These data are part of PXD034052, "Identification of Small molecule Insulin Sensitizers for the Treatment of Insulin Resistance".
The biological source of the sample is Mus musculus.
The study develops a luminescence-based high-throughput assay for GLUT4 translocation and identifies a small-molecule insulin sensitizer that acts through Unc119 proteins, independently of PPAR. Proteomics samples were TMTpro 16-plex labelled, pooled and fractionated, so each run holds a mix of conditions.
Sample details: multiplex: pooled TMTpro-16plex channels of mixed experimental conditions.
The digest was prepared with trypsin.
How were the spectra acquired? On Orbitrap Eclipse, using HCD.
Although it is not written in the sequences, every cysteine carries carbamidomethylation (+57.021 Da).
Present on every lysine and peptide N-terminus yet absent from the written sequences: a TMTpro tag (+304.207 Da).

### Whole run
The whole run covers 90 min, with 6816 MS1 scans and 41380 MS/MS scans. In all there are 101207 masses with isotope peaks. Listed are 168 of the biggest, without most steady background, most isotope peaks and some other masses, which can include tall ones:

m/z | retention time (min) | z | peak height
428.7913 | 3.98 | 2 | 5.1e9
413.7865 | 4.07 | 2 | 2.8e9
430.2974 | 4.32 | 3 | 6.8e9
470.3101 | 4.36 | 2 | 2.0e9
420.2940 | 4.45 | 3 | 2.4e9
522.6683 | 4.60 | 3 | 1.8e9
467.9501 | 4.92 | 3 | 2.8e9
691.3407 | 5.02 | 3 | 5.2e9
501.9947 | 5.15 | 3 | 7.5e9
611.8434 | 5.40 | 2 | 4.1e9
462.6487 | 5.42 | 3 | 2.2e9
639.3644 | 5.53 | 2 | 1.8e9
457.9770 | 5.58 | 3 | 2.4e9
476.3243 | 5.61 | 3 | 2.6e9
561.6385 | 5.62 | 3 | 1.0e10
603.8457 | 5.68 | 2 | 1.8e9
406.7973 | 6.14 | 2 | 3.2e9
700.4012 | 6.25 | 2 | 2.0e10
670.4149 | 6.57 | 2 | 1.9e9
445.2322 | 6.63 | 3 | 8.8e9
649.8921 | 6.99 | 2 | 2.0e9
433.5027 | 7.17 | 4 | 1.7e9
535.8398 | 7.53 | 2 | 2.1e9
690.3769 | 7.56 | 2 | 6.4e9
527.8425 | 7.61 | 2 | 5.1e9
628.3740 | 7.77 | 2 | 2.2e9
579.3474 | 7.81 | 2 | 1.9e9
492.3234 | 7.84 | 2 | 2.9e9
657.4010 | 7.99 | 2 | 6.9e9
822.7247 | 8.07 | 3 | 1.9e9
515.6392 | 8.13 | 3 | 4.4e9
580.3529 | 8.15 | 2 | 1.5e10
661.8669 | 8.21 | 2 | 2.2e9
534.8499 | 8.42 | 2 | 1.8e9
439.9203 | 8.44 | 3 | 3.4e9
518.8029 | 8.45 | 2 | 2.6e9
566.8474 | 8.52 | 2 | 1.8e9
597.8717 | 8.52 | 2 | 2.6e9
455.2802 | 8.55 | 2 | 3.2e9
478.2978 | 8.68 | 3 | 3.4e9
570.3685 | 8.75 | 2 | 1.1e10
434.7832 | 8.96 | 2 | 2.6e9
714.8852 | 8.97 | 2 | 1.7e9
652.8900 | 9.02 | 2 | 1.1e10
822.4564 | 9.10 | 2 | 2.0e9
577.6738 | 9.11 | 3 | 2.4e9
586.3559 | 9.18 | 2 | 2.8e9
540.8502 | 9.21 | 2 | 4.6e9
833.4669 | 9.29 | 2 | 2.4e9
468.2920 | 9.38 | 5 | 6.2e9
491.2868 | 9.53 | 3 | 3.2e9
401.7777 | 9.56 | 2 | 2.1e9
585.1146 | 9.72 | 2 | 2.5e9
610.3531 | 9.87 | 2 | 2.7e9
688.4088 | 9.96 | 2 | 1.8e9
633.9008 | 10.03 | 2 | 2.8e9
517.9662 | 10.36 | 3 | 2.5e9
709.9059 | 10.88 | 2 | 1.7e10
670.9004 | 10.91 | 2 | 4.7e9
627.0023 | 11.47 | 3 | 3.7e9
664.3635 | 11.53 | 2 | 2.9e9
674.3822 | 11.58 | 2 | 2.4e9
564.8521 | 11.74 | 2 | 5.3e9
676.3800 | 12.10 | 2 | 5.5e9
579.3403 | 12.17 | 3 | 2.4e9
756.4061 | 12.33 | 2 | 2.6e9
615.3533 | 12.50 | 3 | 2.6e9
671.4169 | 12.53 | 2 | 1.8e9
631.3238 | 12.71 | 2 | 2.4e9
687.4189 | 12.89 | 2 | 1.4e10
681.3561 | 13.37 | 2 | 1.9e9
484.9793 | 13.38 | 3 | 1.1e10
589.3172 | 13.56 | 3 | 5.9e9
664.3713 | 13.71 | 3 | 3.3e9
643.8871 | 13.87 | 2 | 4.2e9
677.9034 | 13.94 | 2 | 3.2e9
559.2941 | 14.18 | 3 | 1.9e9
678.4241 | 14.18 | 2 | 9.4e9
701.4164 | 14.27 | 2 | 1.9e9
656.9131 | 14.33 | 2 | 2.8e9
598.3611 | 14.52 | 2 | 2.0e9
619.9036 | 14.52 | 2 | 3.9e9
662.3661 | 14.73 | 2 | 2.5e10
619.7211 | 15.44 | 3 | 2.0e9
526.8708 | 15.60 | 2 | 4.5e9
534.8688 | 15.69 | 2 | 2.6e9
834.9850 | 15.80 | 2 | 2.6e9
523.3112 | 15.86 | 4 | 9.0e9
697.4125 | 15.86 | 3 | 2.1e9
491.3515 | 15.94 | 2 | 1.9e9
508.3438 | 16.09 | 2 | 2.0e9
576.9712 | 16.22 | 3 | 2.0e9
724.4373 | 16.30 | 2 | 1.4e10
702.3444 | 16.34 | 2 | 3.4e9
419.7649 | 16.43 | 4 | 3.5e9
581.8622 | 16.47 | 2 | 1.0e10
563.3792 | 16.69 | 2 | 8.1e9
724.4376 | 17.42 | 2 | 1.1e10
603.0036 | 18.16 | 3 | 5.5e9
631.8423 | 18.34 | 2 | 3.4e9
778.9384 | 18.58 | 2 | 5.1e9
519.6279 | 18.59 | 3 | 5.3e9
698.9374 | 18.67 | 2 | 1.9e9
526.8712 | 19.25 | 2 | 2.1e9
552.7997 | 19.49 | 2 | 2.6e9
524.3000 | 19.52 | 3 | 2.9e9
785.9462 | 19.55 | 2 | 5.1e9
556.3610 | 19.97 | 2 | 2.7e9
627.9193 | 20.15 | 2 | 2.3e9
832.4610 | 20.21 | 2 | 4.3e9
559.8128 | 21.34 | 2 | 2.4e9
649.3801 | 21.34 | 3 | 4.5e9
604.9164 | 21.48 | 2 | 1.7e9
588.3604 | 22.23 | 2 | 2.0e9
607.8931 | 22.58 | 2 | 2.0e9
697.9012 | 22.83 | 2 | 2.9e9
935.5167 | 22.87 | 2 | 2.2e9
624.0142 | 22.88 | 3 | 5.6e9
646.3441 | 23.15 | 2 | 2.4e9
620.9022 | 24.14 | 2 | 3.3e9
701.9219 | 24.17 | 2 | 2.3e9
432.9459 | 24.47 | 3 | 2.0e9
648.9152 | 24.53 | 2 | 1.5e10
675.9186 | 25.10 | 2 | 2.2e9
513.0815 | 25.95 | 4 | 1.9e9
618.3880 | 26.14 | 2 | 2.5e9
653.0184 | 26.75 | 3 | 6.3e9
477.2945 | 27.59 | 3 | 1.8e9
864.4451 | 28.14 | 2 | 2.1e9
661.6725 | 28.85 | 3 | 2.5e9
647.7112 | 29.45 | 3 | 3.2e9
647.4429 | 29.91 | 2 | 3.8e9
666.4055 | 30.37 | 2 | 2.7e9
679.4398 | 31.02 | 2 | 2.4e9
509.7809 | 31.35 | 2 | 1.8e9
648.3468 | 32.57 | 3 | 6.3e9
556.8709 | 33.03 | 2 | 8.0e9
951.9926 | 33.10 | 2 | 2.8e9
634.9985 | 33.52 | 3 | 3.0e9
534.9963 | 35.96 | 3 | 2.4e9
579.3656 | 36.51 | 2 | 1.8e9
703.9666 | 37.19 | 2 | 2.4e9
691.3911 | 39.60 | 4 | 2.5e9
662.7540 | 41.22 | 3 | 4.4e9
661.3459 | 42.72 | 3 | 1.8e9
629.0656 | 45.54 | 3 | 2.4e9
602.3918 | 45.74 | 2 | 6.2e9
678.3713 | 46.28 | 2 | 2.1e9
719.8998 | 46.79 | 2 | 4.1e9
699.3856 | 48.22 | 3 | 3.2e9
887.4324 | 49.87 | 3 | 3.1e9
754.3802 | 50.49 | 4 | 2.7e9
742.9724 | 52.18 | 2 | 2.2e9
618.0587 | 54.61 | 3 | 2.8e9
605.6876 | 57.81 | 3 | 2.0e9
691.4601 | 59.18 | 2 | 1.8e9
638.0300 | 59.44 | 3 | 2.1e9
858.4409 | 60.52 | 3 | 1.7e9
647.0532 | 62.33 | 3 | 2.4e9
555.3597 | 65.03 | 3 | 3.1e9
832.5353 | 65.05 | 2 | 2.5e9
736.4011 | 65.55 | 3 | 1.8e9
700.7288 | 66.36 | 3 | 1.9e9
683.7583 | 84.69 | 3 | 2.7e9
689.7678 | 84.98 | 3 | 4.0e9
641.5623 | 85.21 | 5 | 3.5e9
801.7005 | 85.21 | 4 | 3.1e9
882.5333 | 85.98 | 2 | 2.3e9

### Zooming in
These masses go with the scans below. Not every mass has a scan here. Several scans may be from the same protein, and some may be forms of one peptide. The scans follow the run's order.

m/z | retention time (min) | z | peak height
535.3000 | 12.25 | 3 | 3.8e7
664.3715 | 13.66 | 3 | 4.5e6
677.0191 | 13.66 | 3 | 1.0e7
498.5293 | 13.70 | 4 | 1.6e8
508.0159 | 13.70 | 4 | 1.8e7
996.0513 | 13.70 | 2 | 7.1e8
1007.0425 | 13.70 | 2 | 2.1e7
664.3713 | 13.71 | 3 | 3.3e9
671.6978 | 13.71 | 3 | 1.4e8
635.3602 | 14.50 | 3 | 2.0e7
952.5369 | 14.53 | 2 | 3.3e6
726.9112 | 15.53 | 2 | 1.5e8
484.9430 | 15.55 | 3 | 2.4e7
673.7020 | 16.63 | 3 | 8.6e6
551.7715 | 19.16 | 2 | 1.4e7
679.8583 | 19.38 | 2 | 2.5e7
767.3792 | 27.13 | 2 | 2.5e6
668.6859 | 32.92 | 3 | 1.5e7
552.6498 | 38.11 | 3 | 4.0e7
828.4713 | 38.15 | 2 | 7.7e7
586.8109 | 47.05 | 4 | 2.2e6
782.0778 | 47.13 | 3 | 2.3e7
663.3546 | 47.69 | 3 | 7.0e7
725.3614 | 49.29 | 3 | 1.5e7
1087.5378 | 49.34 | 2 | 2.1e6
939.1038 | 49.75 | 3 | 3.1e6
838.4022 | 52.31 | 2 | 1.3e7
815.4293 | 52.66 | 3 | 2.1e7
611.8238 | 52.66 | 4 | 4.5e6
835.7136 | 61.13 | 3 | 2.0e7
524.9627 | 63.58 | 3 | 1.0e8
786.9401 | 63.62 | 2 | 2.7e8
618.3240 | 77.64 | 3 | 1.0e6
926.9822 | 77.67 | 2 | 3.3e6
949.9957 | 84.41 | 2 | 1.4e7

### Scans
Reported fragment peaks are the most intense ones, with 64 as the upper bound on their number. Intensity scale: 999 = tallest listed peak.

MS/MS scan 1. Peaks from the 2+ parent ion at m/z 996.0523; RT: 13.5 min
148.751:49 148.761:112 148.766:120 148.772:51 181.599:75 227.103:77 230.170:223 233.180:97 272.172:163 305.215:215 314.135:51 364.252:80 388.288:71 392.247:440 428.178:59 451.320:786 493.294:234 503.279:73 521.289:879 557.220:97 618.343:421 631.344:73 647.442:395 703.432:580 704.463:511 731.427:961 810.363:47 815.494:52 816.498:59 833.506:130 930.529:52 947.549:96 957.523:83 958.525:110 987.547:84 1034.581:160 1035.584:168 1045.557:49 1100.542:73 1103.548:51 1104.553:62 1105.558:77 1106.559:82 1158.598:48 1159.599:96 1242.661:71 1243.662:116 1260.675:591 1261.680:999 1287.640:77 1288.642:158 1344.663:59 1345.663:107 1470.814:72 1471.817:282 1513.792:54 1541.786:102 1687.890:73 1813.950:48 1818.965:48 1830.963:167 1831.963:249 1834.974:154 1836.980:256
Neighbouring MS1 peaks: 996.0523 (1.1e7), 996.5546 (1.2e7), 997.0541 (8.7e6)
Matched peaks: 451.320 [y1+], 647.442 [y3+], 704.463 [y4+], 833.506 [y5+], 947.549 [y6+], 1034.581 [y7+], 1260.675 [y9+], 1470.814 [y11+], 392.247 [b1+], 521.289 [b2+], 618.343 [b3+], 731.427 [b4+], 957.523 [b6+], 1158.598 [b8+], 1287.640 [b9+], 1344.663 [b10+], 815.494 [y5-H2O+], 930.529 [y6-NH3+], 1242.661 [y9-H2O+], 503.279 [b2-H2O+], 364.252 [a1+], 493.294 [a2+], 703.432 [a4+], 987.547 [precursor-NH3++], 227.103 [int(EP)], 314.135 [int(PES)], 428.178 [int(PESN)], 557.220 [int(PESNE)], 305.215 [cleaved tag], 1035.584 [y7+ 13C]
Candidates:
- SEPIPESNEGPVK, 99%
Protein: Protein disulfide-isomerase A3 (Pdia3, P27773)

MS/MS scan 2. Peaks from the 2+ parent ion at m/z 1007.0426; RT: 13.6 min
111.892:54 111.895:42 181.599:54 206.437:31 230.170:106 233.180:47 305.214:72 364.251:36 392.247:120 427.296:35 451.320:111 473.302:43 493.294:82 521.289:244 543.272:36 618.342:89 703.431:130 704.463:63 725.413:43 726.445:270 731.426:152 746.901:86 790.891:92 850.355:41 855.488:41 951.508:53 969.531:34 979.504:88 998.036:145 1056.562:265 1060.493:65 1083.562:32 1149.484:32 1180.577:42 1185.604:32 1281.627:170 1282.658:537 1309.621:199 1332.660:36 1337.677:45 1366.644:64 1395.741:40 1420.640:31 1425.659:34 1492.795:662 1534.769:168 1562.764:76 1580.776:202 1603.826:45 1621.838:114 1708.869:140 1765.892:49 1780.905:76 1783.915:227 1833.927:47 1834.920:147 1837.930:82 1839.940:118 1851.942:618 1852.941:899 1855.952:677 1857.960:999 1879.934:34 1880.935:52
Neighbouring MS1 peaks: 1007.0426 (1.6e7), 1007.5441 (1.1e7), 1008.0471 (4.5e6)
Compared with scan 1, the neutral mass is about 21.98 Da heavier. Shared peaks include scan 1's b1+, b2+, b3+, b4+, y1+ and y4+. Shifted by that mass: that scan's b9+ to 1309.621, b10+ to 1366.644, y5+ to 855.488, y6+ to 969.531, y7+ to 1056.562.
Matched peaks: 451.320 [y1+], 704.463 [y4+], 855.488 [y5+], 969.531 [y6+], 1056.562 [y7+], 1185.604 [y8+], 1282.658 [y9+], 1395.741 [y10+], 1492.795 [y11+], 746.901 [y11++], 1621.838 [y12+], 392.247 [b1+], 521.289 [b2+], 618.342 [b3+], 731.426 [b4+], 1309.621 [b9+], 1366.644 [b10+], 1562.764 [b12+], 1603.826 [y12-H2O+], 364.251 [a1+], 493.294 [a2+], 703.431 [a4+], 1281.627 [a9+], 1534.769 [a12+], 998.036 [precursor-H2O++], 305.214 [cleaved tag]
Candidates:
- SEPIPESNEGPVK and a sodium ion in place of a proton (+21.982 Da), position not fixed by the fragments, 90%
Protein: Protein disulfide-isomerase A3 (Pdia3, P27773)

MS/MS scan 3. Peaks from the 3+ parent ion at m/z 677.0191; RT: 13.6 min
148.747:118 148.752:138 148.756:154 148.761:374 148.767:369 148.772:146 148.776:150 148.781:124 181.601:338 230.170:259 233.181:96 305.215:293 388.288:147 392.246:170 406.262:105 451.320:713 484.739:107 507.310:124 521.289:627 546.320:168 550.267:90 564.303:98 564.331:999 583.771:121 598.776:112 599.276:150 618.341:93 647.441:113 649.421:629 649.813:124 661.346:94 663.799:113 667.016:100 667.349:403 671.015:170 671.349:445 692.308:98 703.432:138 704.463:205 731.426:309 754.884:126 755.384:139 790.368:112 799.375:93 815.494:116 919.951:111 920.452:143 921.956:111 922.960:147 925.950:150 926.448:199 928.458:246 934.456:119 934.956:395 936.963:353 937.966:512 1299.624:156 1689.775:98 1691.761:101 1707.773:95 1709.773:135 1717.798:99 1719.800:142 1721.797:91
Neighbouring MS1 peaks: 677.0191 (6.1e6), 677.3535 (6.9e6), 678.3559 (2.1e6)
Against scan 1, the neutral mass is about 37.95 Da heavier. Recurring here: that scan's b1+, b2+, b3+, b4+, y1+, y3+ and y4+.
Matched peaks: 451.320 [y1+], 647.441 [y3+], 704.463 [y4+], 649.813 [y9++], 754.884 [y11++], 392.246 [b1+], 521.289 [b2+], 618.341 [b3+], 731.426 [b4+], 484.739 [y6-NH3++], 703.432 [a4+], 671.015 [precursor-H2O+++], 671.349 [precursor-NH3+++], 305.215 [cleaved tag], 755.384 [y11++ 13C]
Candidates:
- SEPIPESNEGPVK, carrying a calcium ion in place of two protons (+37.947 Da) at an undetermined site, 90%
Protein: Protein disulfide-isomerase A3 (Pdia3, P27773)

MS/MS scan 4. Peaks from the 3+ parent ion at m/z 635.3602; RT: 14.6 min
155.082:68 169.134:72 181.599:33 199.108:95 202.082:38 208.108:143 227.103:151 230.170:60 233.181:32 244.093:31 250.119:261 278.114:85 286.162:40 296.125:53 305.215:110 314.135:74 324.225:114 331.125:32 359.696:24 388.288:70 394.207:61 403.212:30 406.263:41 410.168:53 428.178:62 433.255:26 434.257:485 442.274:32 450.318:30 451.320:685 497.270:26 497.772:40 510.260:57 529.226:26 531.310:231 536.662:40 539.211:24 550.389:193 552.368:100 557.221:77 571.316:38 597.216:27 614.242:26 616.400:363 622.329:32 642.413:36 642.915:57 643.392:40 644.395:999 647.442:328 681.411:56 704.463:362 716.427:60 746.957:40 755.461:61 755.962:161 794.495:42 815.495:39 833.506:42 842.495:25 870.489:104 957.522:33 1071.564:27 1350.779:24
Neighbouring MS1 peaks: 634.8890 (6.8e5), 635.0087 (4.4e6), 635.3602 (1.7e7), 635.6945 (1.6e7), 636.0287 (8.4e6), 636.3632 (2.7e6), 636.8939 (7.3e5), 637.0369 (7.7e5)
Compared with scan 1, the neutral mass is about 87.03 Da lighter. Shared peaks include scan 1's y1+, y3+, y4+ and y5+. Shifted by that mass: that scan's b2+ to 434.257 (b1+ here), b3+ to 531.310 (b2+ here), b4+ to 644.395 (b3+ here), b6+ to 870.489 (b5+ here), b8+ to 1071.564 (b7+ here).
Matched peaks: 451.320 [y1+], 550.389 [y2+], 647.442 [y3+], 324.225 [y3++], 704.463 [y4+], 833.506 [y5+], 434.257 [b1+], 531.310 [b2+], 644.395 [b3+], 870.489 [b5+], 957.522 [b6+], 1071.564 [b7+], 815.495 [y5-H2O+], 622.329 [y9-NH3++], 406.263 [a1+], 616.400 [a3+], 842.495 [a5+], 155.082 [int(GP)], 199.108 [int(PE-CO)], 202.082 [int(SN)], 227.103 [int(PE)], 244.093 [int(NE)], 296.125 [int(PES-H2O)], 314.135 [int(PES)], 331.125 [int(ESN)], 428.178 [int(PESN)], 557.221 [int(PESNE)], 614.242 [int(PESNEG)], 305.215 [cleaved tag]
Candidates:
- EPIPESNEGPVK, 99%
Protein: Protein disulfide-isomerase A3 (Pdia3, P27773)

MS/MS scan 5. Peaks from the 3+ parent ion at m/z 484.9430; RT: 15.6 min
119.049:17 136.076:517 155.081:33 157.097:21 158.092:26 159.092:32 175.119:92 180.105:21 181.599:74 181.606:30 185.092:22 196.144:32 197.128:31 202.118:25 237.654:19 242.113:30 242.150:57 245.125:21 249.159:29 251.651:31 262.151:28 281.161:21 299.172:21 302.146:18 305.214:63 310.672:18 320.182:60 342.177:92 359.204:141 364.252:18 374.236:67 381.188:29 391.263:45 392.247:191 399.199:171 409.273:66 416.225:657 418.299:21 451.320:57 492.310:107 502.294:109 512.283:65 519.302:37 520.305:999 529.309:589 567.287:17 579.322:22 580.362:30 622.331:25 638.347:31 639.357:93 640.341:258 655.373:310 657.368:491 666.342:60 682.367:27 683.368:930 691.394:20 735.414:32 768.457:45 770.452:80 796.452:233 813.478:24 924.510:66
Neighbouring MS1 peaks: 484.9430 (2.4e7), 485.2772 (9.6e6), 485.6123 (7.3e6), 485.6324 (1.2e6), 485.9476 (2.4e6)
Matched peaks: 175.119 [y1+], 262.151 [y2+], 359.204 [y3+], 180.105 [y3++], 416.225 [y4+], 529.309 [y5+], 657.368 [y6+], 770.452 [y7+], 392.247 [b1+], 520.305 [b2+], 683.368 [b3+], 796.452 [b4+], 924.510 [b5+], 158.092 [y1-NH3+], 245.125 [y2-NH3+], 342.177 [y3-NH3+], 399.199 [y4-NH3+], 512.283 [y5-NH3+], 639.357 [y6-H2O+], 640.341 [y6-NH3+], 320.182 [y6-H2O++], 502.294 [b2-H2O+], 666.342 [b3-NH3+], 364.252 [a1+], 492.310 [a2+], 655.373 [a3+], 768.457 [a4+], 155.081 [int(GP)], 157.097 [int(PS-CO)], 185.092 [int(PS)], 242.113 [int(GPS)], 242.150 [int(LQ)], 299.172 [int(QLG)], 136.076 [imm(Y)], 305.214 [cleaved tag]
Candidates:
- SQYLQLGPSR, 99%
Protein: CREB-regulated transcription coactivator 1 (Crtc1, Q68ED7)

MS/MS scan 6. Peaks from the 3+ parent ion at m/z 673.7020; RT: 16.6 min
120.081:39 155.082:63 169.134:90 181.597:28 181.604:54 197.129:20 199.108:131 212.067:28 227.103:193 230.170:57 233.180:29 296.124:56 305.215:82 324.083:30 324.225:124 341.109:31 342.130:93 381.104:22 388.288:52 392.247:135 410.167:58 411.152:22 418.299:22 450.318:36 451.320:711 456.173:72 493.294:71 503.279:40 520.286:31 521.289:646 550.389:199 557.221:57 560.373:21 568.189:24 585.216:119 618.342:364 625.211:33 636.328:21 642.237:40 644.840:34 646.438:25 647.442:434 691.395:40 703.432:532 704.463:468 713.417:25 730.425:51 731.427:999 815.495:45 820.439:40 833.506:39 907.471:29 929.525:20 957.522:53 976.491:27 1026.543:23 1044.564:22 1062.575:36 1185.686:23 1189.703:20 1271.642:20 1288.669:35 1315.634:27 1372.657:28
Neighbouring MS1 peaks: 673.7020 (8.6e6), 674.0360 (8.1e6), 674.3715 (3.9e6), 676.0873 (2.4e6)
Relative to scan 1, this peptide measures about 27.99 Da heavier. Recurring here: scan 1's b2+, b3+, b4+, b6+, y1+, y3+, y4+ and y5+. Moved by the same mass: scan 1's b9+ to 1315.634, b10+ to 1372.657, y7+ to 1062.575, y9+ to 1288.669.
Matched peaks: 451.320 [y1+], 550.389 [y2+], 647.442 [y3+], 324.225 [y3++], 704.463 [y4+], 833.506 [y5+], 1062.575 [y7+], 1288.669 [y9+], 644.840 [y9++], 392.247 [b1+], 521.289 [b2+], 618.342 [b3+], 731.427 [b4+], 957.522 [b6+], 1315.634 [b9+], 1372.657 [b10+], 815.495 [y5-H2O+], 1044.564 [y7-H2O+], 1271.642 [y9-NH3+], 636.328 [y9-NH3++], 503.279 [b2-H2O+], 713.417 [b4-H2O+], 493.294 [a2+], 703.432 [a4+], 929.525 [a6+], 155.082 [int(GP)], 169.134 [int(PV-CO)], 197.129 [int(PV)], 199.108 [int(EP-CO)], 227.103 [int(EP)], 342.130 [int(PES(+27.99))], 456.173 [int(PES(+27.99)N)], 585.216 [int(PES(+27.99)NE)], 642.237 [int(PES(+27.99)NEG)], 305.215 [cleaved tag]
Candidates:
- SEPIPES(+27.99)NEGPVK, 70%
- another sequence or form, 30%
Protein: Protein disulfide-isomerase A3 (Pdia3, P27773), if the peptide is right

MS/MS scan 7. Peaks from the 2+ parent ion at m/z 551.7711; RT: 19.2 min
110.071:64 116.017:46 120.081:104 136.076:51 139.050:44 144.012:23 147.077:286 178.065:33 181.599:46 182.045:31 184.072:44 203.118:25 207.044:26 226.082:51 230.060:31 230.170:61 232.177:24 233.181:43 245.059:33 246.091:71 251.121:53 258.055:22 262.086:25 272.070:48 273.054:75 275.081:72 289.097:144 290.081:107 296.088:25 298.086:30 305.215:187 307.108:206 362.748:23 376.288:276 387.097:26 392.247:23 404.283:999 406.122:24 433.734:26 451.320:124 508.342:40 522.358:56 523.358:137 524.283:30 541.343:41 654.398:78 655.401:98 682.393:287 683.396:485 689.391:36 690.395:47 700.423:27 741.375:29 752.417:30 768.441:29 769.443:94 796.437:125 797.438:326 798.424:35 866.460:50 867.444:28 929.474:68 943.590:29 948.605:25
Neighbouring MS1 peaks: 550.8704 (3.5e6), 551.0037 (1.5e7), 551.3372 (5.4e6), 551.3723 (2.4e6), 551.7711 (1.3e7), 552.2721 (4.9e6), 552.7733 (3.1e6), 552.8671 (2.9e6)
Matched peaks: 147.077 [y2+], 307.108 [y3+], 404.283 [b1+], 682.393 [b3+], 796.437 [b4+], 289.097 [y3-H2O+], 376.288 [a1+], 523.358 [a2+], 654.398 [a3+], 768.441 [a4+], 246.091 [int(MN)], 275.081 [int(NC)], 406.122 [int(MNC)], 120.081 [imm(F)], 305.215 [cleaved tag]
Candidates:
- VFMNCAG, 85%
- another sequence or form, 15%
Protein: Transcription elongation factor SPT6 (Supt6h, Q62383)

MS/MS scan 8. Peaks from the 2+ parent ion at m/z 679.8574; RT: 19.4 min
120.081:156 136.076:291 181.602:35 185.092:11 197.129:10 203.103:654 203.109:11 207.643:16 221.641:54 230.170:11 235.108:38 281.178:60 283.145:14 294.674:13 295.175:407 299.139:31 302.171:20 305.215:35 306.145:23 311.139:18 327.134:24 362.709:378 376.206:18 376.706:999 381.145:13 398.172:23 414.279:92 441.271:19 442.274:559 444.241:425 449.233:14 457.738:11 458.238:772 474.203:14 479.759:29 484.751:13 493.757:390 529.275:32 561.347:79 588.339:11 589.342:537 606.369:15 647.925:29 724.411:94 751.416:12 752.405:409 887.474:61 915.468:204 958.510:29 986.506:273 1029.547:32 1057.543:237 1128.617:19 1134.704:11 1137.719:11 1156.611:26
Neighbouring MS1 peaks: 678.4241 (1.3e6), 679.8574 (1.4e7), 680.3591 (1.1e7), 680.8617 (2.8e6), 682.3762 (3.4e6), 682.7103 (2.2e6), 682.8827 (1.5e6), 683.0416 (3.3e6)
Matched peaks: 203.103 [y2+], 302.171 [y3+], 444.241 [y5+], 442.274 [b1+], 589.342 [b2+], 752.405 [b3+], 915.468 [b4+], 458.238 [b4++], 986.506 [b5+], 493.757 [b5++], 1057.543 [b6+], 529.275 [b6++], 1156.611 [b7+], 185.092 [y2-H2O+], 449.233 [b4-H2O++], 484.751 [b5-H2O++], 414.279 [a1+], 561.347 [a2+], 724.411 [a3+], 887.474 [a4+], 958.510 [a5+], 1029.547 [a6+], 1128.617 [a7+], 197.129 [int(VP)], 235.108 [int(YA)], 283.145 [int(FY-CO)], 299.139 [int(YY-CO)], 306.145 [int(YAA)], 311.139 [int(FY)], 327.134 [int(YY)], 398.172 [int(YYA)], 474.203 [int(FYY)], 120.081 [imm(F)], 136.076 [imm(Y)], 305.215 [cleaved tag]
Candidates:
- HFYYAAVPS, 99%
Protein: Polypeptide N-acetylgalactosaminyltransferase 2 (Galnt2, Q6PB93)

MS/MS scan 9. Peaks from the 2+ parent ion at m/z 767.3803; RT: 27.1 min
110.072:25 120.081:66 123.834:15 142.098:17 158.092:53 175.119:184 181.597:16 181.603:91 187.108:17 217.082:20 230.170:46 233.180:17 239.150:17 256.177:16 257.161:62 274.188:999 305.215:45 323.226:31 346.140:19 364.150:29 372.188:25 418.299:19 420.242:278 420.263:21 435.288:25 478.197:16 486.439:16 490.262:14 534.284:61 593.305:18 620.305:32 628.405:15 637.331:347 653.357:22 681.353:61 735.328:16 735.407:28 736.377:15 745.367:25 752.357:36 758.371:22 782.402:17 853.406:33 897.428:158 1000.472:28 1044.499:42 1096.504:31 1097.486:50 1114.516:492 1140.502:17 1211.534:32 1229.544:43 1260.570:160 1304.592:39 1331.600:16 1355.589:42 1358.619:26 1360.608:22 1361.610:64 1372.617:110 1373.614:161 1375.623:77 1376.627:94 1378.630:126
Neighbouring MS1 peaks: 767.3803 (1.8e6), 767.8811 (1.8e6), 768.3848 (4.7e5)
Matched peaks: 175.119 [y1+], 274.188 [y2+], 490.262 [y4+], 637.331 [y5+], 752.357 [y6+], 853.406 [y7+], 1000.472 [y8+], 1114.516 [y9+], 420.242 [b1+], 534.284 [b2+], 681.353 [b3+], 782.402 [b4+], 897.428 [b5+], 1044.499 [b6+], 1260.570 [b8+], 158.092 [y1-NH3+], 256.177 [y2-H2O+], 257.161 [y2-NH3+], 372.188 [y3-NH3+], 620.305 [y5-NH3+], 735.328 [y6-NH3+], 1096.504 [y9-H2O+], 1097.486 [y9-NH3+], 653.357 [a3+], 758.371 [precursor-H2O++], 217.082 [int(TD)], 346.140 [int(FTD-H2O)], 364.150 [int(FTD)], 478.197 [int(NFTD)], 120.081 [imm(F)], 305.215 [cleaved tag]
Candidates:
- N(+0.98)NFTDFTDVR, 99%
Protein: Adenosine 5'-monophosphoramidase HINT3 (Hint3, Q9CPS6)

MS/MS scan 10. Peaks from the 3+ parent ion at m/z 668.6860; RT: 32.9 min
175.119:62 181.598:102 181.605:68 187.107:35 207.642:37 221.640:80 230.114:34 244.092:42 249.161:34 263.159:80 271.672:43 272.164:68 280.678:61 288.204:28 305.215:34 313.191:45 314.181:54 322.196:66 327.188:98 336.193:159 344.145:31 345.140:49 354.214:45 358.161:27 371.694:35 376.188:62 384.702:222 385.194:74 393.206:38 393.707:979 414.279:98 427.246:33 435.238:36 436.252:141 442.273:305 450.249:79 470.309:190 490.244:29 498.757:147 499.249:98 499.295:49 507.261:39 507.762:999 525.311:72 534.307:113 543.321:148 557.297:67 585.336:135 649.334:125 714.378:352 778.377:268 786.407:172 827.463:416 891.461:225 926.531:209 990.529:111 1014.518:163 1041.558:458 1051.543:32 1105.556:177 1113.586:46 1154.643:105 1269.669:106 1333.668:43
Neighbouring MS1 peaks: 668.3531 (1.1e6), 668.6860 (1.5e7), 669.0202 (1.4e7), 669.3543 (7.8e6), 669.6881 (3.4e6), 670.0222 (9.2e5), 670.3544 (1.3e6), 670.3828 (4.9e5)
Matched peaks: 175.119 [y1+], 288.204 [y2+], 435.238 [y3+], 534.307 [y4+], 649.334 [y5+], 778.377 [y6+], 891.461 [y7+], 990.529 [y8+], 1105.556 [y9+], 1333.668 [y11+], 442.273 [b1+], 221.640 [b1++], 543.321 [b2+], 272.164 [b2++], 336.193 [b3++], 786.407 [b4+], 393.707 [b4++], 450.249 [b5++], 1014.518 [b6+], 507.762 [b6++], 1113.586 [b7+], 557.297 [b7++], 470.309 [y4-CH4SO+], 585.336 [y5-CH4SO+], 714.378 [y6-CH4SO+], 827.463 [y7-CH4SO+], 926.531 [y8-CH4SO+], 1041.558 [y9-CH4SO+], 1154.643 [y10-CH4SO+], 1269.669 [y11-CH4SO+], 525.311 [b2-H2O+], 263.159 [b2-H2O++], 327.188 [b3-H2O++], 384.702 [b4-H2O++], 385.194 [b4-NH3++], 498.757 [b6-H2O++], 499.249 [b6-NH3++], 414.279 [a1+], 230.114 [int(TQ)], 244.092 [int(QD)], 344.145 [int(DID)], 345.140 [int(TQD)], 358.161 [int(IED)], 305.215 [cleaved tag]
Candidates:
- HTQDIDVIEDVM(+15.99)LR, 99%
Protein: Endonuclease domain-containing 1 protein (Endod1, Q8C522)

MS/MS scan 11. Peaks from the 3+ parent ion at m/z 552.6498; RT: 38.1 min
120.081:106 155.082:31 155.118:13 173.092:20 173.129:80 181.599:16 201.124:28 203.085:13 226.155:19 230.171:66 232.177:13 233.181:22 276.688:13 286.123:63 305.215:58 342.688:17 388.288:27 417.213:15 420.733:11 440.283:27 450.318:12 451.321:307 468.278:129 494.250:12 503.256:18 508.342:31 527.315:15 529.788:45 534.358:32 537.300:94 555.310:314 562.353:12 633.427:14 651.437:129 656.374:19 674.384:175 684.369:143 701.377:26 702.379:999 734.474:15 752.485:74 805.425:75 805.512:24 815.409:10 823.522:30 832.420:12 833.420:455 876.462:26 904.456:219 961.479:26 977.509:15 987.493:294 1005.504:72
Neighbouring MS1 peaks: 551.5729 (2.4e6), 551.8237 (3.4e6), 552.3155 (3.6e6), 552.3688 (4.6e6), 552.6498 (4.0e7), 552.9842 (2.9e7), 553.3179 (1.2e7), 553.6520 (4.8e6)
Matched peaks: 451.321 [y1+], 276.688 [y2++], 651.437 [y3+], 752.485 [y4+], 823.522 [y5+], 468.278 [b1+], 555.310 [b2+], 702.379 [b3+], 833.420 [b4+], 904.456 [b5+], 1005.504 [b6+], 534.358 [y2-H2O+], 633.427 [y3-H2O+], 734.474 [y4-H2O+], 805.512 [y5-H2O+], 537.300 [b2-H2O+], 684.369 [b3-H2O+], 815.409 [b4-H2O+], 987.493 [b6-H2O+], 440.283 [a1+], 527.315 [a2+], 674.384 [a3+], 805.425 [a4+], 876.462 [a5+], 977.509 [a6+], 155.082 [int(AT-H2O)], 173.092 [int(AT)], 173.129 [int(TV-CO)], 201.124 [int(TV)], 203.085 [int(MA)], 120.081 [imm(F)], 305.215 [cleaved tag]
Candidates:
- YSFMATVTK, 99%
Protein: S-adenosylhomocysteine hydrolase-like protein 1 (Ahcyl1, Q80SW1)

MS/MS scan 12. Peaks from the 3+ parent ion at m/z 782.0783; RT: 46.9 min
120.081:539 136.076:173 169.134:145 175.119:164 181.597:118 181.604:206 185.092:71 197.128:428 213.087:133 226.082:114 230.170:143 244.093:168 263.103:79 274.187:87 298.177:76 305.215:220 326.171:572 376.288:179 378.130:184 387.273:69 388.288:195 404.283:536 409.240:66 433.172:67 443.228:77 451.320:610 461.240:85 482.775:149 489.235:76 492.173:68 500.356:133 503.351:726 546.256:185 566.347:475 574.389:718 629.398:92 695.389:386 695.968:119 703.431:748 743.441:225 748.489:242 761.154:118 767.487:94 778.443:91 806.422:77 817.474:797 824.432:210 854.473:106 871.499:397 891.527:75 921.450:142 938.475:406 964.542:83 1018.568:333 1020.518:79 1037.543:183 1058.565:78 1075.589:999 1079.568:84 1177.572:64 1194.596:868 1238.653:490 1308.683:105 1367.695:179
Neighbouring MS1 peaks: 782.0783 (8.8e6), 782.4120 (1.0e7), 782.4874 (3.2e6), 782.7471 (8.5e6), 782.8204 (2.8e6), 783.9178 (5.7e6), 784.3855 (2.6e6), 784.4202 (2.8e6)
Matched peaks: 451.320 [y1+], 566.347 [y2+], 695.389 [y3+], 824.432 [y4+], 938.475 [y5+], 1037.543 [y6+], 404.283 [b1+], 503.351 [b2+], 574.389 [b3+], 703.431 [b4+], 817.474 [b5+], 964.542 [b6+], 1079.568 [b7+], 1194.596 [b8+], 806.422 [y4-H2O+], 1020.518 [y6-NH3+], 1177.572 [b8-NH3+], 376.288 [a1+], 226.082 [int(EN-H2O)], 244.093 [int(EN)], 263.103 [int(FD)], 378.130 [int(FDD)], 492.173 [int(NFDD)], 120.081 [imm(F)], 305.215 [cleaved tag]
Candidates:
- VVAENFDDIVNEEDK, 99%
Protein: Protein disulfide-isomerase A3 (Pdia3, P27773)

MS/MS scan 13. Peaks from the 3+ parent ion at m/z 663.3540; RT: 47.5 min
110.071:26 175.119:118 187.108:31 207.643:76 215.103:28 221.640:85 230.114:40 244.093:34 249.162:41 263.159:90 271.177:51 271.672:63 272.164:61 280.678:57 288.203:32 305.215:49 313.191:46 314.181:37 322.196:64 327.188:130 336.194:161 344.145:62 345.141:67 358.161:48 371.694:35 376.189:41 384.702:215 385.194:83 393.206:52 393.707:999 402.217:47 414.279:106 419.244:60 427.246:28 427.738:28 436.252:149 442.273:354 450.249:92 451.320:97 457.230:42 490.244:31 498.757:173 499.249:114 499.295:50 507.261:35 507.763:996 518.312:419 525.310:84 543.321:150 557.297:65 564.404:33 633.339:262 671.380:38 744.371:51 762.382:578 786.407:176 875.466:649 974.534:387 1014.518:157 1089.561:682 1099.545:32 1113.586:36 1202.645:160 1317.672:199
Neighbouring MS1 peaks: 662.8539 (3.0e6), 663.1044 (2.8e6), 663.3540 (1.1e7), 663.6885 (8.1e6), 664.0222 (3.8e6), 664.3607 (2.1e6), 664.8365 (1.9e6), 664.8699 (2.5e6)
Against scan 10, the neutral mass is about 16.00 Da lighter. Shared peaks include that scan's b4++, b5++, b6+, b6++, b7+, b7++, y1+ and y2+. Moved by the same mass: that scan's y3+ to 419.244, y4+ to 518.312, y5+ to 633.339, y6+ to 762.382, y7+ to 875.466.
Matched peaks: 175.119 [y1+], 288.203 [y2+], 419.244 [y3+], 518.312 [y4+], 633.339 [y5+], 762.382 [y6+], 875.466 [y7+], 974.534 [y8+], 1089.561 [y9+], 1202.645 [y10+], 1317.672 [y11+], 442.273 [b1+], 221.640 [b1++], 543.321 [b2+], 272.164 [b2++], 671.380 [b3+], 336.194 [b3++], 786.407 [b4+], 393.707 [b4++], 450.249 [b5++], 1014.518 [b6+], 507.763 [b6++], 1113.586 [b7+], 557.297 [b7++], 271.177 [y2-NH3+], 402.217 [y3-NH3+], 744.371 [y6-H2O+], 525.310 [b2-H2O+], 263.159 [b2-H2O++], 327.188 [b3-H2O++], 384.702 [b4-H2O++], 385.194 [b4-NH3++], 498.757 [b6-H2O++], 499.249 [b6-NH3++], 414.279 [a1+], 187.108 [int(DV-CO)], 215.103 [int(DV)], 230.114 [int(TQ)], 244.093 [int(QD)], 344.145 [int(DID)], 345.141 [int(TQD)], 358.161 [int(IED)], 457.230 [int(DVIE)], 110.071 [imm(H)], 305.215 [cleaved tag]
Candidates:
- HTQDIDVIEDVMLR, 99%
Protein: Endonuclease domain-containing 1 protein (Endod1, Q8C522)

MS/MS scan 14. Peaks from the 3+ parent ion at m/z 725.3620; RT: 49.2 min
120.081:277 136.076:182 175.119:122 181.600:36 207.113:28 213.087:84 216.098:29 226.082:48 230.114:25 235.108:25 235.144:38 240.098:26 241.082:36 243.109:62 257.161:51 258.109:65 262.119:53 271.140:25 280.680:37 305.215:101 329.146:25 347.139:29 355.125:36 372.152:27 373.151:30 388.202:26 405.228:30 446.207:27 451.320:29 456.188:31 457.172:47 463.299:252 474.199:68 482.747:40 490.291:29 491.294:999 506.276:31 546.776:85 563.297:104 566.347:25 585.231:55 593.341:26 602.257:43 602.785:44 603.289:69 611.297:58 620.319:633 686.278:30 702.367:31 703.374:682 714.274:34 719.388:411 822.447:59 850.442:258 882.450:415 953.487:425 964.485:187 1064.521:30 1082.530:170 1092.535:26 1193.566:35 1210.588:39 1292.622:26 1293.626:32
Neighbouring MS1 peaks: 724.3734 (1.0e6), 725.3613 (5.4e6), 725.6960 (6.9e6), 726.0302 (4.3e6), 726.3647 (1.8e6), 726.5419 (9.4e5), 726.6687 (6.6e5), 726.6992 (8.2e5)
Matched peaks: 175.119 [y1+], 405.228 [y3+], 506.276 [y4+], 563.297 [y5+], 620.319 [y6+], 719.388 [y7+], 882.450 [y8+], 953.487 [y9+], 1082.530 [y10+], 1210.588 [y11+], 491.294 [b1+], 703.374 [b3+], 850.442 [b4+], 964.485 [b5+], 1092.535 [b6+], 1292.622 [b8+], 257.161 [y2-NH3+], 388.202 [y3-NH3+], 603.289 [y6-NH3+], 702.367 [y7-NH3+], 1064.521 [y10-H2O+], 1193.566 [y11-NH3+], 463.299 [a1+], 822.447 [a4+], 207.113 [int(AY-CO)], 213.087 [int(PD)], 216.098 [int(GGT)], 230.114 [int(QE-CO)], 235.108 [int(AY)], 240.098 [int(QE-H2O)], 243.109 [int(NQ)], 258.109 [int(QE)], 262.119 [int(FN)], 329.146 [int(QEA)], 347.139 [int(GGTM)], 372.152 [int(NQE)], 474.199 [int(PDFN)], 602.257 [int(PDFNQ)], 120.081 [imm(F)], 136.076 [imm(Y)], 305.215 [cleaved tag], 1293.626 [b8+ 13C]
Candidates:
- WPDFNQEAYVGGTMVR, 99%
Protein: Polypeptide N-acetylgalactosaminyltransferase 2 (Galnt2, Q6PB93)

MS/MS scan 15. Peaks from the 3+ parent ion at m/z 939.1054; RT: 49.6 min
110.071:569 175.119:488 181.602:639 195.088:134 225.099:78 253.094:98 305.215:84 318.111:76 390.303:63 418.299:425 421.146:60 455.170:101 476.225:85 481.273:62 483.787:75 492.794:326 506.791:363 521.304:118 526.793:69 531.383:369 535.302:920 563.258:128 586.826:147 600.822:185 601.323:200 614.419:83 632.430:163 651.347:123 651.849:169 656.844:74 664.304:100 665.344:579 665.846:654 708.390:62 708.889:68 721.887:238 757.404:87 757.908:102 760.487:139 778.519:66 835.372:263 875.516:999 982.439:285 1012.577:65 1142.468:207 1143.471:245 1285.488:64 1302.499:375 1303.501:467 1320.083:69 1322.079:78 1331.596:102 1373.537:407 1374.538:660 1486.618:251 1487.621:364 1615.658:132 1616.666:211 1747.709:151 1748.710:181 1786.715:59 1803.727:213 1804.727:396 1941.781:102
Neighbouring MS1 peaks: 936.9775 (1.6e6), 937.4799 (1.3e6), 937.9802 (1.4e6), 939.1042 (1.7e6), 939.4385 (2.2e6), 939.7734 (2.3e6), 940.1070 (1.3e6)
Matched peaks: 175.119 [y1+], 476.225 [y3+], 563.258 [y4+], 664.304 [y5+], 835.372 [y7+], 982.439 [y8+], 1142.468 [y9+], 1302.499 [y10+], 1373.537 [y11+], 1486.618 [y12+], 1615.658 [y13+], 1803.727 [y15+], 418.299 [b1+], 531.383 [b2+], 632.430 [b3+], 760.487 [b4+], 875.516 [b5+], 1012.577 [b6+], 506.791 [b6++], 535.302 [b7++], 600.822 [b8++], 665.344 [b9++], 721.887 [b10++], 757.404 [b11++], 1786.715 [y15-NH3+], 614.419 [b3-H2O+], 526.793 [b7-NH3++], 390.303 [a1+], 195.088 [int(HG)], 225.099 [int(DH-CO)], 253.094 [int(DH)], 318.111 [int(GME)], 455.170 [int(HGME)], 110.071 [imm(H)], 305.215 [cleaved tag], 601.323 [b8++ 13C], 665.846 [b9++ 13C], 757.908 [b11++ 13C], 1143.471 [y9+ 13C], 1303.501 [y10+ 13C], 1374.538 [y11+ 13C], 1487.621 [y12+ 13C], 1616.666 [y13+ 13C], 1804.727 [y15+ 13C]
Candidates:
- ILTQDHGMELACCFGNTSWDR, 99%
Protein: RNA 5'-monophosphate methyltransferase (Bcdin3d, Q91YP1)

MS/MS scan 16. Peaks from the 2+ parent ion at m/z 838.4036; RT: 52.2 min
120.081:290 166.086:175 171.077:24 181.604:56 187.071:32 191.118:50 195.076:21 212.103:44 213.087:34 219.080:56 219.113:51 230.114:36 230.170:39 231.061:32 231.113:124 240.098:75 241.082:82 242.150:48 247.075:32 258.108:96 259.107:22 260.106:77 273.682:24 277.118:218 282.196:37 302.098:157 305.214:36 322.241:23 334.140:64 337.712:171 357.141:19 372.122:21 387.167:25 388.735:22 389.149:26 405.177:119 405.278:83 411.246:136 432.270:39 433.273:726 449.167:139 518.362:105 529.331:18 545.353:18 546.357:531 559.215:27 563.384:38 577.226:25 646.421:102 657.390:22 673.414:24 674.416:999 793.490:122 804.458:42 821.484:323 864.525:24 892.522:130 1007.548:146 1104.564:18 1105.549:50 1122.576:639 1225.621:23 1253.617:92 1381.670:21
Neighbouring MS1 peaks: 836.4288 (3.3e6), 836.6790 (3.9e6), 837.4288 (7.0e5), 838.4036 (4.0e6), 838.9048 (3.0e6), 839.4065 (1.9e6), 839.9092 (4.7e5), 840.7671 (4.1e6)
Matched peaks: 166.086 [y1+], 433.273 [b1+], 546.357 [b2+], 674.416 [b3+], 821.484 [b4+], 892.522 [b5+], 1007.548 [b6+], 1122.576 [b7+], 1253.617 [b8+], 1381.670 [b9+], 277.118 [y2-H2O+], 405.177 [y3-H2O+], 529.331 [b2-NH3+], 657.390 [b3-NH3+], 804.458 [b4-NH3+], 1104.564 [b7-H2O+], 1105.549 [b7-NH3+], 405.278 [a1+], 518.362 [a2+], 646.421 [a3+], 793.490 [a4+], 864.525 [a5+], 1225.621 [a8+], 187.071 [int(AD)], 191.118 [int(FA-CO)], 219.080 [int(DM-CO)], 219.113 [int(FA)], 230.114 [int(QE-CO)], 231.061 [int(DD)], 240.098 [int(QE-H2O)], 242.150 [int(IQ)], 247.075 [int(DM)], 258.108 [int(QE)], 260.106 [int(MQ)], 302.098 [int(ADD)], 334.140 [int(FAD)], 389.149 [int(MQE)], 449.167 [int(FADD)], 120.081 [imm(F)], 305.214 [cleaved tag]
Candidates:
- QIQFADDMQEF, 99%
Protein: S-adenosylhomocysteine hydrolase-like protein 1 (Ahcyl1, Q80SW1)

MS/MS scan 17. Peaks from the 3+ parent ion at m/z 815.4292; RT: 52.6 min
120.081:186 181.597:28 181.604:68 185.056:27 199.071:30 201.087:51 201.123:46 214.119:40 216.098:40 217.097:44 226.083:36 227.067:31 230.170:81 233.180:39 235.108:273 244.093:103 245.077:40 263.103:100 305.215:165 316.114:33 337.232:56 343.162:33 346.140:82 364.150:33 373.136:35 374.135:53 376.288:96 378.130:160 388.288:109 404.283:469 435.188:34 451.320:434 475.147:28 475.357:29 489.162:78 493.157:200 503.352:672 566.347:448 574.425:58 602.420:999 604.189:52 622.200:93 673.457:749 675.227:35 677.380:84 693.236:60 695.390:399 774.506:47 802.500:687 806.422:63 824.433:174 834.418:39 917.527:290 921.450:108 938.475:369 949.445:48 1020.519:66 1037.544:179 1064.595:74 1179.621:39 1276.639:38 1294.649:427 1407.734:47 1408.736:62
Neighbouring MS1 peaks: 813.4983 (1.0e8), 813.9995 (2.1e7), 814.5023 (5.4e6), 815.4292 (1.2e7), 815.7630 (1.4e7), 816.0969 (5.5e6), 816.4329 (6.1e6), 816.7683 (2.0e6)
Compared with scan 12, the neutral mass is about 100.05 Da heavier. Shared peaks include that scan's b1+, b2+, y1+, y2+, y3+, y4+, y5+ and y6+. Moved by the same mass: that scan's b5+ to 917.527 (b6+ here), b6+ to 1064.595 (b7+ here), b7+ to 1179.621 (b8+ here), b8+ to 1294.649 (b9+ here).
Matched peaks: 451.320 [y1+], 566.347 [y2+], 695.390 [y3+], 824.433 [y4+], 938.475 [y5+], 1037.544 [y6+], 404.283 [b1+], 503.352 [b2+], 602.420 [b3+], 673.457 [b4+], 802.500 [b5+], 917.527 [b6+], 1064.595 [b7+], 1179.621 [b8+], 1294.649 [b9+], 1407.734 [b10+], 677.380 [y3-H2O+], 806.422 [y4-H2O+], 921.450 [y5-NH3+], 1020.519 [y6-NH3+], 1276.639 [b9-H2O+], 376.288 [a1+], 475.357 [a2+], 574.425 [a3+], 774.506 [a5+], 201.087 [int(AE)], 214.119 [int(VN)], 216.098 [int(NE-CO)], 226.083 [int(NE-H2O)], 227.067 [int(EN(+0.98)-H2O)], 235.108 [int(N(+0.98)F-CO)], 244.093 [int(NE)], 245.077 [int(EN(+0.98))], 263.103 [int(N(+0.98)F)], 316.114 [int(AEN(+0.98))], 343.162 [int(VNE)], 373.136 [int(NEE)], 378.130 [int(N(+0.98)FD)], 493.157 [int(N(+0.98)FDD)], 120.081 [imm(F)], 305.215 [cleaved tag], 1408.736 [b10+ 13C]
Candidates:
- VVVAEN(+0.98)FDDIVNEEDK, 99%
Protein: Protein disulfide-isomerase A3 (Pdia3, P27773)

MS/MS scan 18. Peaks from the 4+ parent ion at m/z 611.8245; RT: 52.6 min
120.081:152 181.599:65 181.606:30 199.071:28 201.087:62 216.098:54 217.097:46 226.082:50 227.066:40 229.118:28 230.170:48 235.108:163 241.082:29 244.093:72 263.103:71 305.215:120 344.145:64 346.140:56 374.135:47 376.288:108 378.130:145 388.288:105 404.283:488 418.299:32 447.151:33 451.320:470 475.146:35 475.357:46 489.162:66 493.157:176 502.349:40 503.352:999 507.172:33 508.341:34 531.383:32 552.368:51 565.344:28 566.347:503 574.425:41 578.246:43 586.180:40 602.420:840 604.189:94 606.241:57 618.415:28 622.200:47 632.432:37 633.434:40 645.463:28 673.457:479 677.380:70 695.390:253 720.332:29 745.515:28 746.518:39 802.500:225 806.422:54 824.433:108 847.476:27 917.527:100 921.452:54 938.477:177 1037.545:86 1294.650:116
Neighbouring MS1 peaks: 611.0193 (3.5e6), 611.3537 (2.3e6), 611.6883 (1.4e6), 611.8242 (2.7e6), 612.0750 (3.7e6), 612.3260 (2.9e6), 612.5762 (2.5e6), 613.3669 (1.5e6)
The same neutral mass as scan 17, at another charge and at about the same time. Shared peaks include scan 17's b6+, b9+, y1+, y2+, y3+, y4+, y5+ and y6+.
Matched peaks: 451.320 [y1+], 566.347 [y2+], 695.390 [y3+], 824.433 [y4+], 938.477 [y5+], 1037.545 [y6+], 404.283 [b1+], 503.352 [b2+], 602.420 [b3+], 673.457 [b4+], 802.500 [b5+], 917.527 [b6+], 1294.650 [b9+], 677.380 [y3-H2O+], 806.422 [y4-H2O+], 921.452 [y5-NH3+], 376.288 [a1+], 475.357 [a2+], 574.425 [a3+], 645.463 [a4+], 201.087 [int(AE)], 216.098 [int(NE-CO)], 226.082 [int(NE-H2O)], 229.118 [int(DI)], 235.108 [int(N(+0.98)F-CO)], 244.093 [int(NE)], 263.103 [int(N(+0.98)F)], 344.145 [int(DDI)], 378.130 [int(N(+0.98)FD)], 493.157 [int(N(+0.98)FDD)], 507.172 [int(EN(+0.98)FD)], 120.081 [imm(F)], 305.215 [cleaved tag]
Candidates:
- VVVAEN(+0.98)FDDIVNEEDK, 99%
Protein: Protein disulfide-isomerase A3 (Pdia3, P27773)

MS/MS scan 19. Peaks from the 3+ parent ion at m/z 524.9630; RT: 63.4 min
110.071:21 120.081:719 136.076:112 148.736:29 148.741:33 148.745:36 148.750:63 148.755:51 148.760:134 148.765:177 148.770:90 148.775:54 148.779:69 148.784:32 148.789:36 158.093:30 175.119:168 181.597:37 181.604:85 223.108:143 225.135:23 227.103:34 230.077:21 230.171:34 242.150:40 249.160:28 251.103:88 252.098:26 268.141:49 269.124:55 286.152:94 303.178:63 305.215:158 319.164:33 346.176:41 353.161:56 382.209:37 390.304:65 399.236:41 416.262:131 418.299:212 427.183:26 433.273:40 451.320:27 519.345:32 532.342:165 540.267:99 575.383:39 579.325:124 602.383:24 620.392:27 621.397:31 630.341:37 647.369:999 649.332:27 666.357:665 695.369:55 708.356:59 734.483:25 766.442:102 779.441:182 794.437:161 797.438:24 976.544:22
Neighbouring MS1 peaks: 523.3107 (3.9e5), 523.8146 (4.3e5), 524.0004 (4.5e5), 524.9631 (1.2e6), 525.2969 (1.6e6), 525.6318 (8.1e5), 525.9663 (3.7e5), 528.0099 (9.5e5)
Matched peaks: 175.119 [y1+], 303.178 [y2+], 416.262 [y3+], 579.325 [y4+], 666.357 [y5+], 779.441 [y6+], 418.299 [b1+], 532.342 [b2+], 647.369 [b3+], 794.437 [b4+], 158.093 [y1-NH3+], 286.152 [y2-NH3+], 399.236 [y3-NH3+], 649.332 [y5-NH3+], 630.341 [b3-NH3+], 976.544 [b6-H2O+], 390.304 [a1+], 766.442 [a4+], 223.108 [int(SY-CO)], 230.077 [int(ND)], 242.150 [int(LQ)], 251.103 [int(SY)], 120.081 [imm(F)], 136.076 [imm(Y)], 305.215 [cleaved tag]
Candidates:
- LNDFISYLQR, 99%
Protein: Protein disulfide-isomerase A3 (Pdia3, P27773)

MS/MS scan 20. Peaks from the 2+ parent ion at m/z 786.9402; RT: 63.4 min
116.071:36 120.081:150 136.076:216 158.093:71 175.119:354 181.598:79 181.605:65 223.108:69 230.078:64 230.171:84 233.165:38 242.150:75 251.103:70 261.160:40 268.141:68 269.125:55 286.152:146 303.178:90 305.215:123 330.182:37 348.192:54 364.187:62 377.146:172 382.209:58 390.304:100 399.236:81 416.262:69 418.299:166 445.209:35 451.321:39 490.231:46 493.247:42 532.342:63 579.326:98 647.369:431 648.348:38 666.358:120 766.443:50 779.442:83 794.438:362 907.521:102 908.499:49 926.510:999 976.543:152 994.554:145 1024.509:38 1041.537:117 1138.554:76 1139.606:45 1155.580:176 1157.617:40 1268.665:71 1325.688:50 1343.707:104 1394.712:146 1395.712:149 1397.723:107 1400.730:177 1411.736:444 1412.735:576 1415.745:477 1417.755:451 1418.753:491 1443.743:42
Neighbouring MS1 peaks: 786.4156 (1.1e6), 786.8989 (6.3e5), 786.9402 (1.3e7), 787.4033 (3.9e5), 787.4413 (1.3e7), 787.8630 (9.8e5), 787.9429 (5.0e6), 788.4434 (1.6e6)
The same neutral mass as scan 19, at another charge and at about the same time. Recurring here: scan 19's b3+, b4+, y1+, y2+, y3+, y4+, y5+ and y6+.
Matched peaks: 175.119 [y1+], 303.178 [y2+], 416.262 [y3+], 579.326 [y4+], 666.358 [y5+], 779.442 [y6+], 926.510 [y7+], 1041.537 [y8+], 1155.580 [y9+], 418.299 [b1+], 532.342 [b2+], 647.369 [b3+], 794.438 [b4+], 907.521 [b5+], 994.554 [b6+], 1157.617 [b7+], 158.093 [y1-NH3+], 286.152 [y2-NH3+], 399.236 [y3-NH3+], 648.348 [y5-H2O+], 908.499 [y7-H2O+], 1024.509 [y8-NH3+], 1138.554 [y9-NH3+], 976.543 [b6-H2O+], 1139.606 [b7-H2O+], 390.304 [a1+], 766.443 [a4+], 223.108 [int(SY-CO)], 230.078 [int(ND)], 233.165 [int(FI-CO)], 242.150 [int(LQ)], 251.103 [int(SY)], 261.160 [int(FI)], 330.182 [int(FIS-H2O)], 348.192 [int(FIS)], 364.187 [int(ISY)], 377.146 [int(NDF)], 490.231 [int(NDFI)], 120.081 [imm(F)], 136.076 [imm(Y)], 305.215 [cleaved tag]
Candidates:
- LNDFISYLQR, 99%
Protein: Protein disulfide-isomerase A3 (Pdia3, P27773)

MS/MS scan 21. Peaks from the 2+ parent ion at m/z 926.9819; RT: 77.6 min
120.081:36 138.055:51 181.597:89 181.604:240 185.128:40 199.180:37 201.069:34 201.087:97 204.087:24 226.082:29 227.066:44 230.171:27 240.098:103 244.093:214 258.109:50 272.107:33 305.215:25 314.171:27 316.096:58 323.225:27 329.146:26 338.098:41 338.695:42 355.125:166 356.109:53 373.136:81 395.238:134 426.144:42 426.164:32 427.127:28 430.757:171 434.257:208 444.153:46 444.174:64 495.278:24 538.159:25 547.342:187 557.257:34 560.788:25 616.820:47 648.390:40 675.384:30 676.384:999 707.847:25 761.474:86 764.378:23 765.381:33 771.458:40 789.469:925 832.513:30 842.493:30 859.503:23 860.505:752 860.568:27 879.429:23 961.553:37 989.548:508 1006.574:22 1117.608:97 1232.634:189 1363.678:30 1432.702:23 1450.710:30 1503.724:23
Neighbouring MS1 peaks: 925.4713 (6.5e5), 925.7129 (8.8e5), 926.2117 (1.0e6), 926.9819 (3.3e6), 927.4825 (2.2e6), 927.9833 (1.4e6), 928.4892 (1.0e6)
Matched peaks: 434.257 [b1+], 547.342 [b2+], 676.384 [b3+], 789.469 [b4+], 860.505 [b5+], 989.548 [b6+], 1117.608 [b7+], 1232.634 [b8+], 1363.678 [b9+], 1450.710 [b10+], 771.458 [b4-H2O+], 842.493 [b5-H2O+], 1432.702 [b10-H2O+], 1503.724 [b11-H2O+], 648.390 [a3+], 761.474 [a4+], 832.513 [a5+], 961.553 [a6+], 185.128 [int(IA)], 201.087 [int(AE)], 240.098 [int(EQ-H2O)], 244.093 [int(QD)], 258.109 [int(EQ)], 314.171 [int(EIA)], 329.146 [int(AEQ)], 355.125 [int(EQD-H2O)], 373.136 [int(EQD)], 444.174 [int(AEQD)], 305.215 [cleaved tag]
Candidates:
- EIEIAEQDMSALIS, 99%
Protein: S-adenosylhomocysteine hydrolase-like protein 1 (Ahcyl1, Q80SW1)

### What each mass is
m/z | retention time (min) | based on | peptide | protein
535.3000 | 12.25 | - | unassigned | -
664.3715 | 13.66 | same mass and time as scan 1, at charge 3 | SEPIPESNEGPVK | Pdia3
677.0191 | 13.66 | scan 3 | SEPIPESNEGPVK with a calcium ion in place of two protons (+37.947 Da) (unlocalised) | Pdia3
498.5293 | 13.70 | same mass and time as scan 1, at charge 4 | SEPIPESNEGPVK | Pdia3
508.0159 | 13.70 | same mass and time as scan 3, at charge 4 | SEPIPESNEGPVK plus a calcium ion in place of two protons (+37.947 Da), site not determined | Pdia3
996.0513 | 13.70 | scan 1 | SEPIPESNEGPVK | Pdia3
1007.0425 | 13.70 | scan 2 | SEPIPESNEGPVK with a sodium ion in place of a proton (+21.982 Da) (unlocalised) | Pdia3
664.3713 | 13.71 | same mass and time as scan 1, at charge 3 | SEPIPESNEGPVK | Pdia3
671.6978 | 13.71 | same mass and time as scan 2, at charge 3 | SEPIPESNEGPVK, carrying a sodium ion in place of a proton (+21.982 Da) at an undetermined site | Pdia3
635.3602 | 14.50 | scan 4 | EPIPESNEGPVK | Pdia3
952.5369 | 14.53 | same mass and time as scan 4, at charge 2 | EPIPESNEGPVK | Pdia3
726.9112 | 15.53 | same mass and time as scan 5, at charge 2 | SQYLQLGPSR | Crtc1
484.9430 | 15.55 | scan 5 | SQYLQLGPSR | Crtc1
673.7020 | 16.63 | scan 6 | SEPIPES(+27.99)NEGPVK (uncertain) | Pdia3, if the peptide is right
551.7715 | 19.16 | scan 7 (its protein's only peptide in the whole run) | VFMNCAG | Supt6h (rests on one peptide)
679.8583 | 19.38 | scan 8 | HFYYAAVPS | Galnt2
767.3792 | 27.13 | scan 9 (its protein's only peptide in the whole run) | N(+0.98)NFTDFTDVR | Hint3 (rests on one peptide)
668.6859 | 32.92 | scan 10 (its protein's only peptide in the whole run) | HTQDIDVIEDVM(+15.99)LR | Endod1 (rests on one peptide)
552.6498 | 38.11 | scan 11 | YSFMATVTK | Ahcyl1
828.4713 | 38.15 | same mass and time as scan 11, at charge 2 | YSFMATVTK | Ahcyl1
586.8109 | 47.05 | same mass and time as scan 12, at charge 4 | VVAENFDDIVNEEDK | Pdia3
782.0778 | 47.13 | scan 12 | VVAENFDDIVNEEDK | Pdia3
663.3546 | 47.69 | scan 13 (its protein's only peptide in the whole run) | HTQDIDVIEDVMLR | Endod1 (rests on one peptide)
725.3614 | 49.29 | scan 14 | WPDFNQEAYVGGTMVR | Galnt2
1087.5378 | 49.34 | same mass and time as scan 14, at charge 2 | WPDFNQEAYVGGTMVR | Galnt2
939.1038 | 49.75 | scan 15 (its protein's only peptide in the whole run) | ILTQDHGMELACCFGNTSWDR | Bcdin3d (rests on one peptide)
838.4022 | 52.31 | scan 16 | QIQFADDMQEF | Ahcyl1
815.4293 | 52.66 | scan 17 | VVVAEN(+0.98)FDDIVNEEDK | Pdia3
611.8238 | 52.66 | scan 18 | VVVAEN(+0.98)FDDIVNEEDK | Pdia3
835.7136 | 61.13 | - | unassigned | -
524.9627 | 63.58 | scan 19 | LNDFISYLQR | Pdia3
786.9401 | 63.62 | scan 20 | LNDFISYLQR | Pdia3
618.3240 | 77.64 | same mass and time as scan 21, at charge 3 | EIEIAEQDMSALIS | Ahcyl1
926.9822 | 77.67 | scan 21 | EIEIAEQDMSALIS | Ahcyl1
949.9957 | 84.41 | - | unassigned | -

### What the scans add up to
- Scans 1, 2, 3, 4, 12, 17, 18, 19 and 20: 5 peptides of Protein disulfide-isomerase A3 (Pdia3, P27773). These scans cover residues 367-395 and 473-482 of its 505 residues. Scan 6 may belong here too.
- Scans 8 and 14: 2 peptides of Polypeptide N-acetylgalactosaminyltransferase 2 (Galnt2, Q6PB93). These scans cover residues 77-92 and 393-401 of its 570 residues.
- Scans 11, 16 and 21: 3 peptides of S-adenosylhomocysteine hydrolase-like protein 1 (Ahcyl1, Q80SW1). These scans cover residues 28-36, 41-51 and 119-132 of its 530 residues.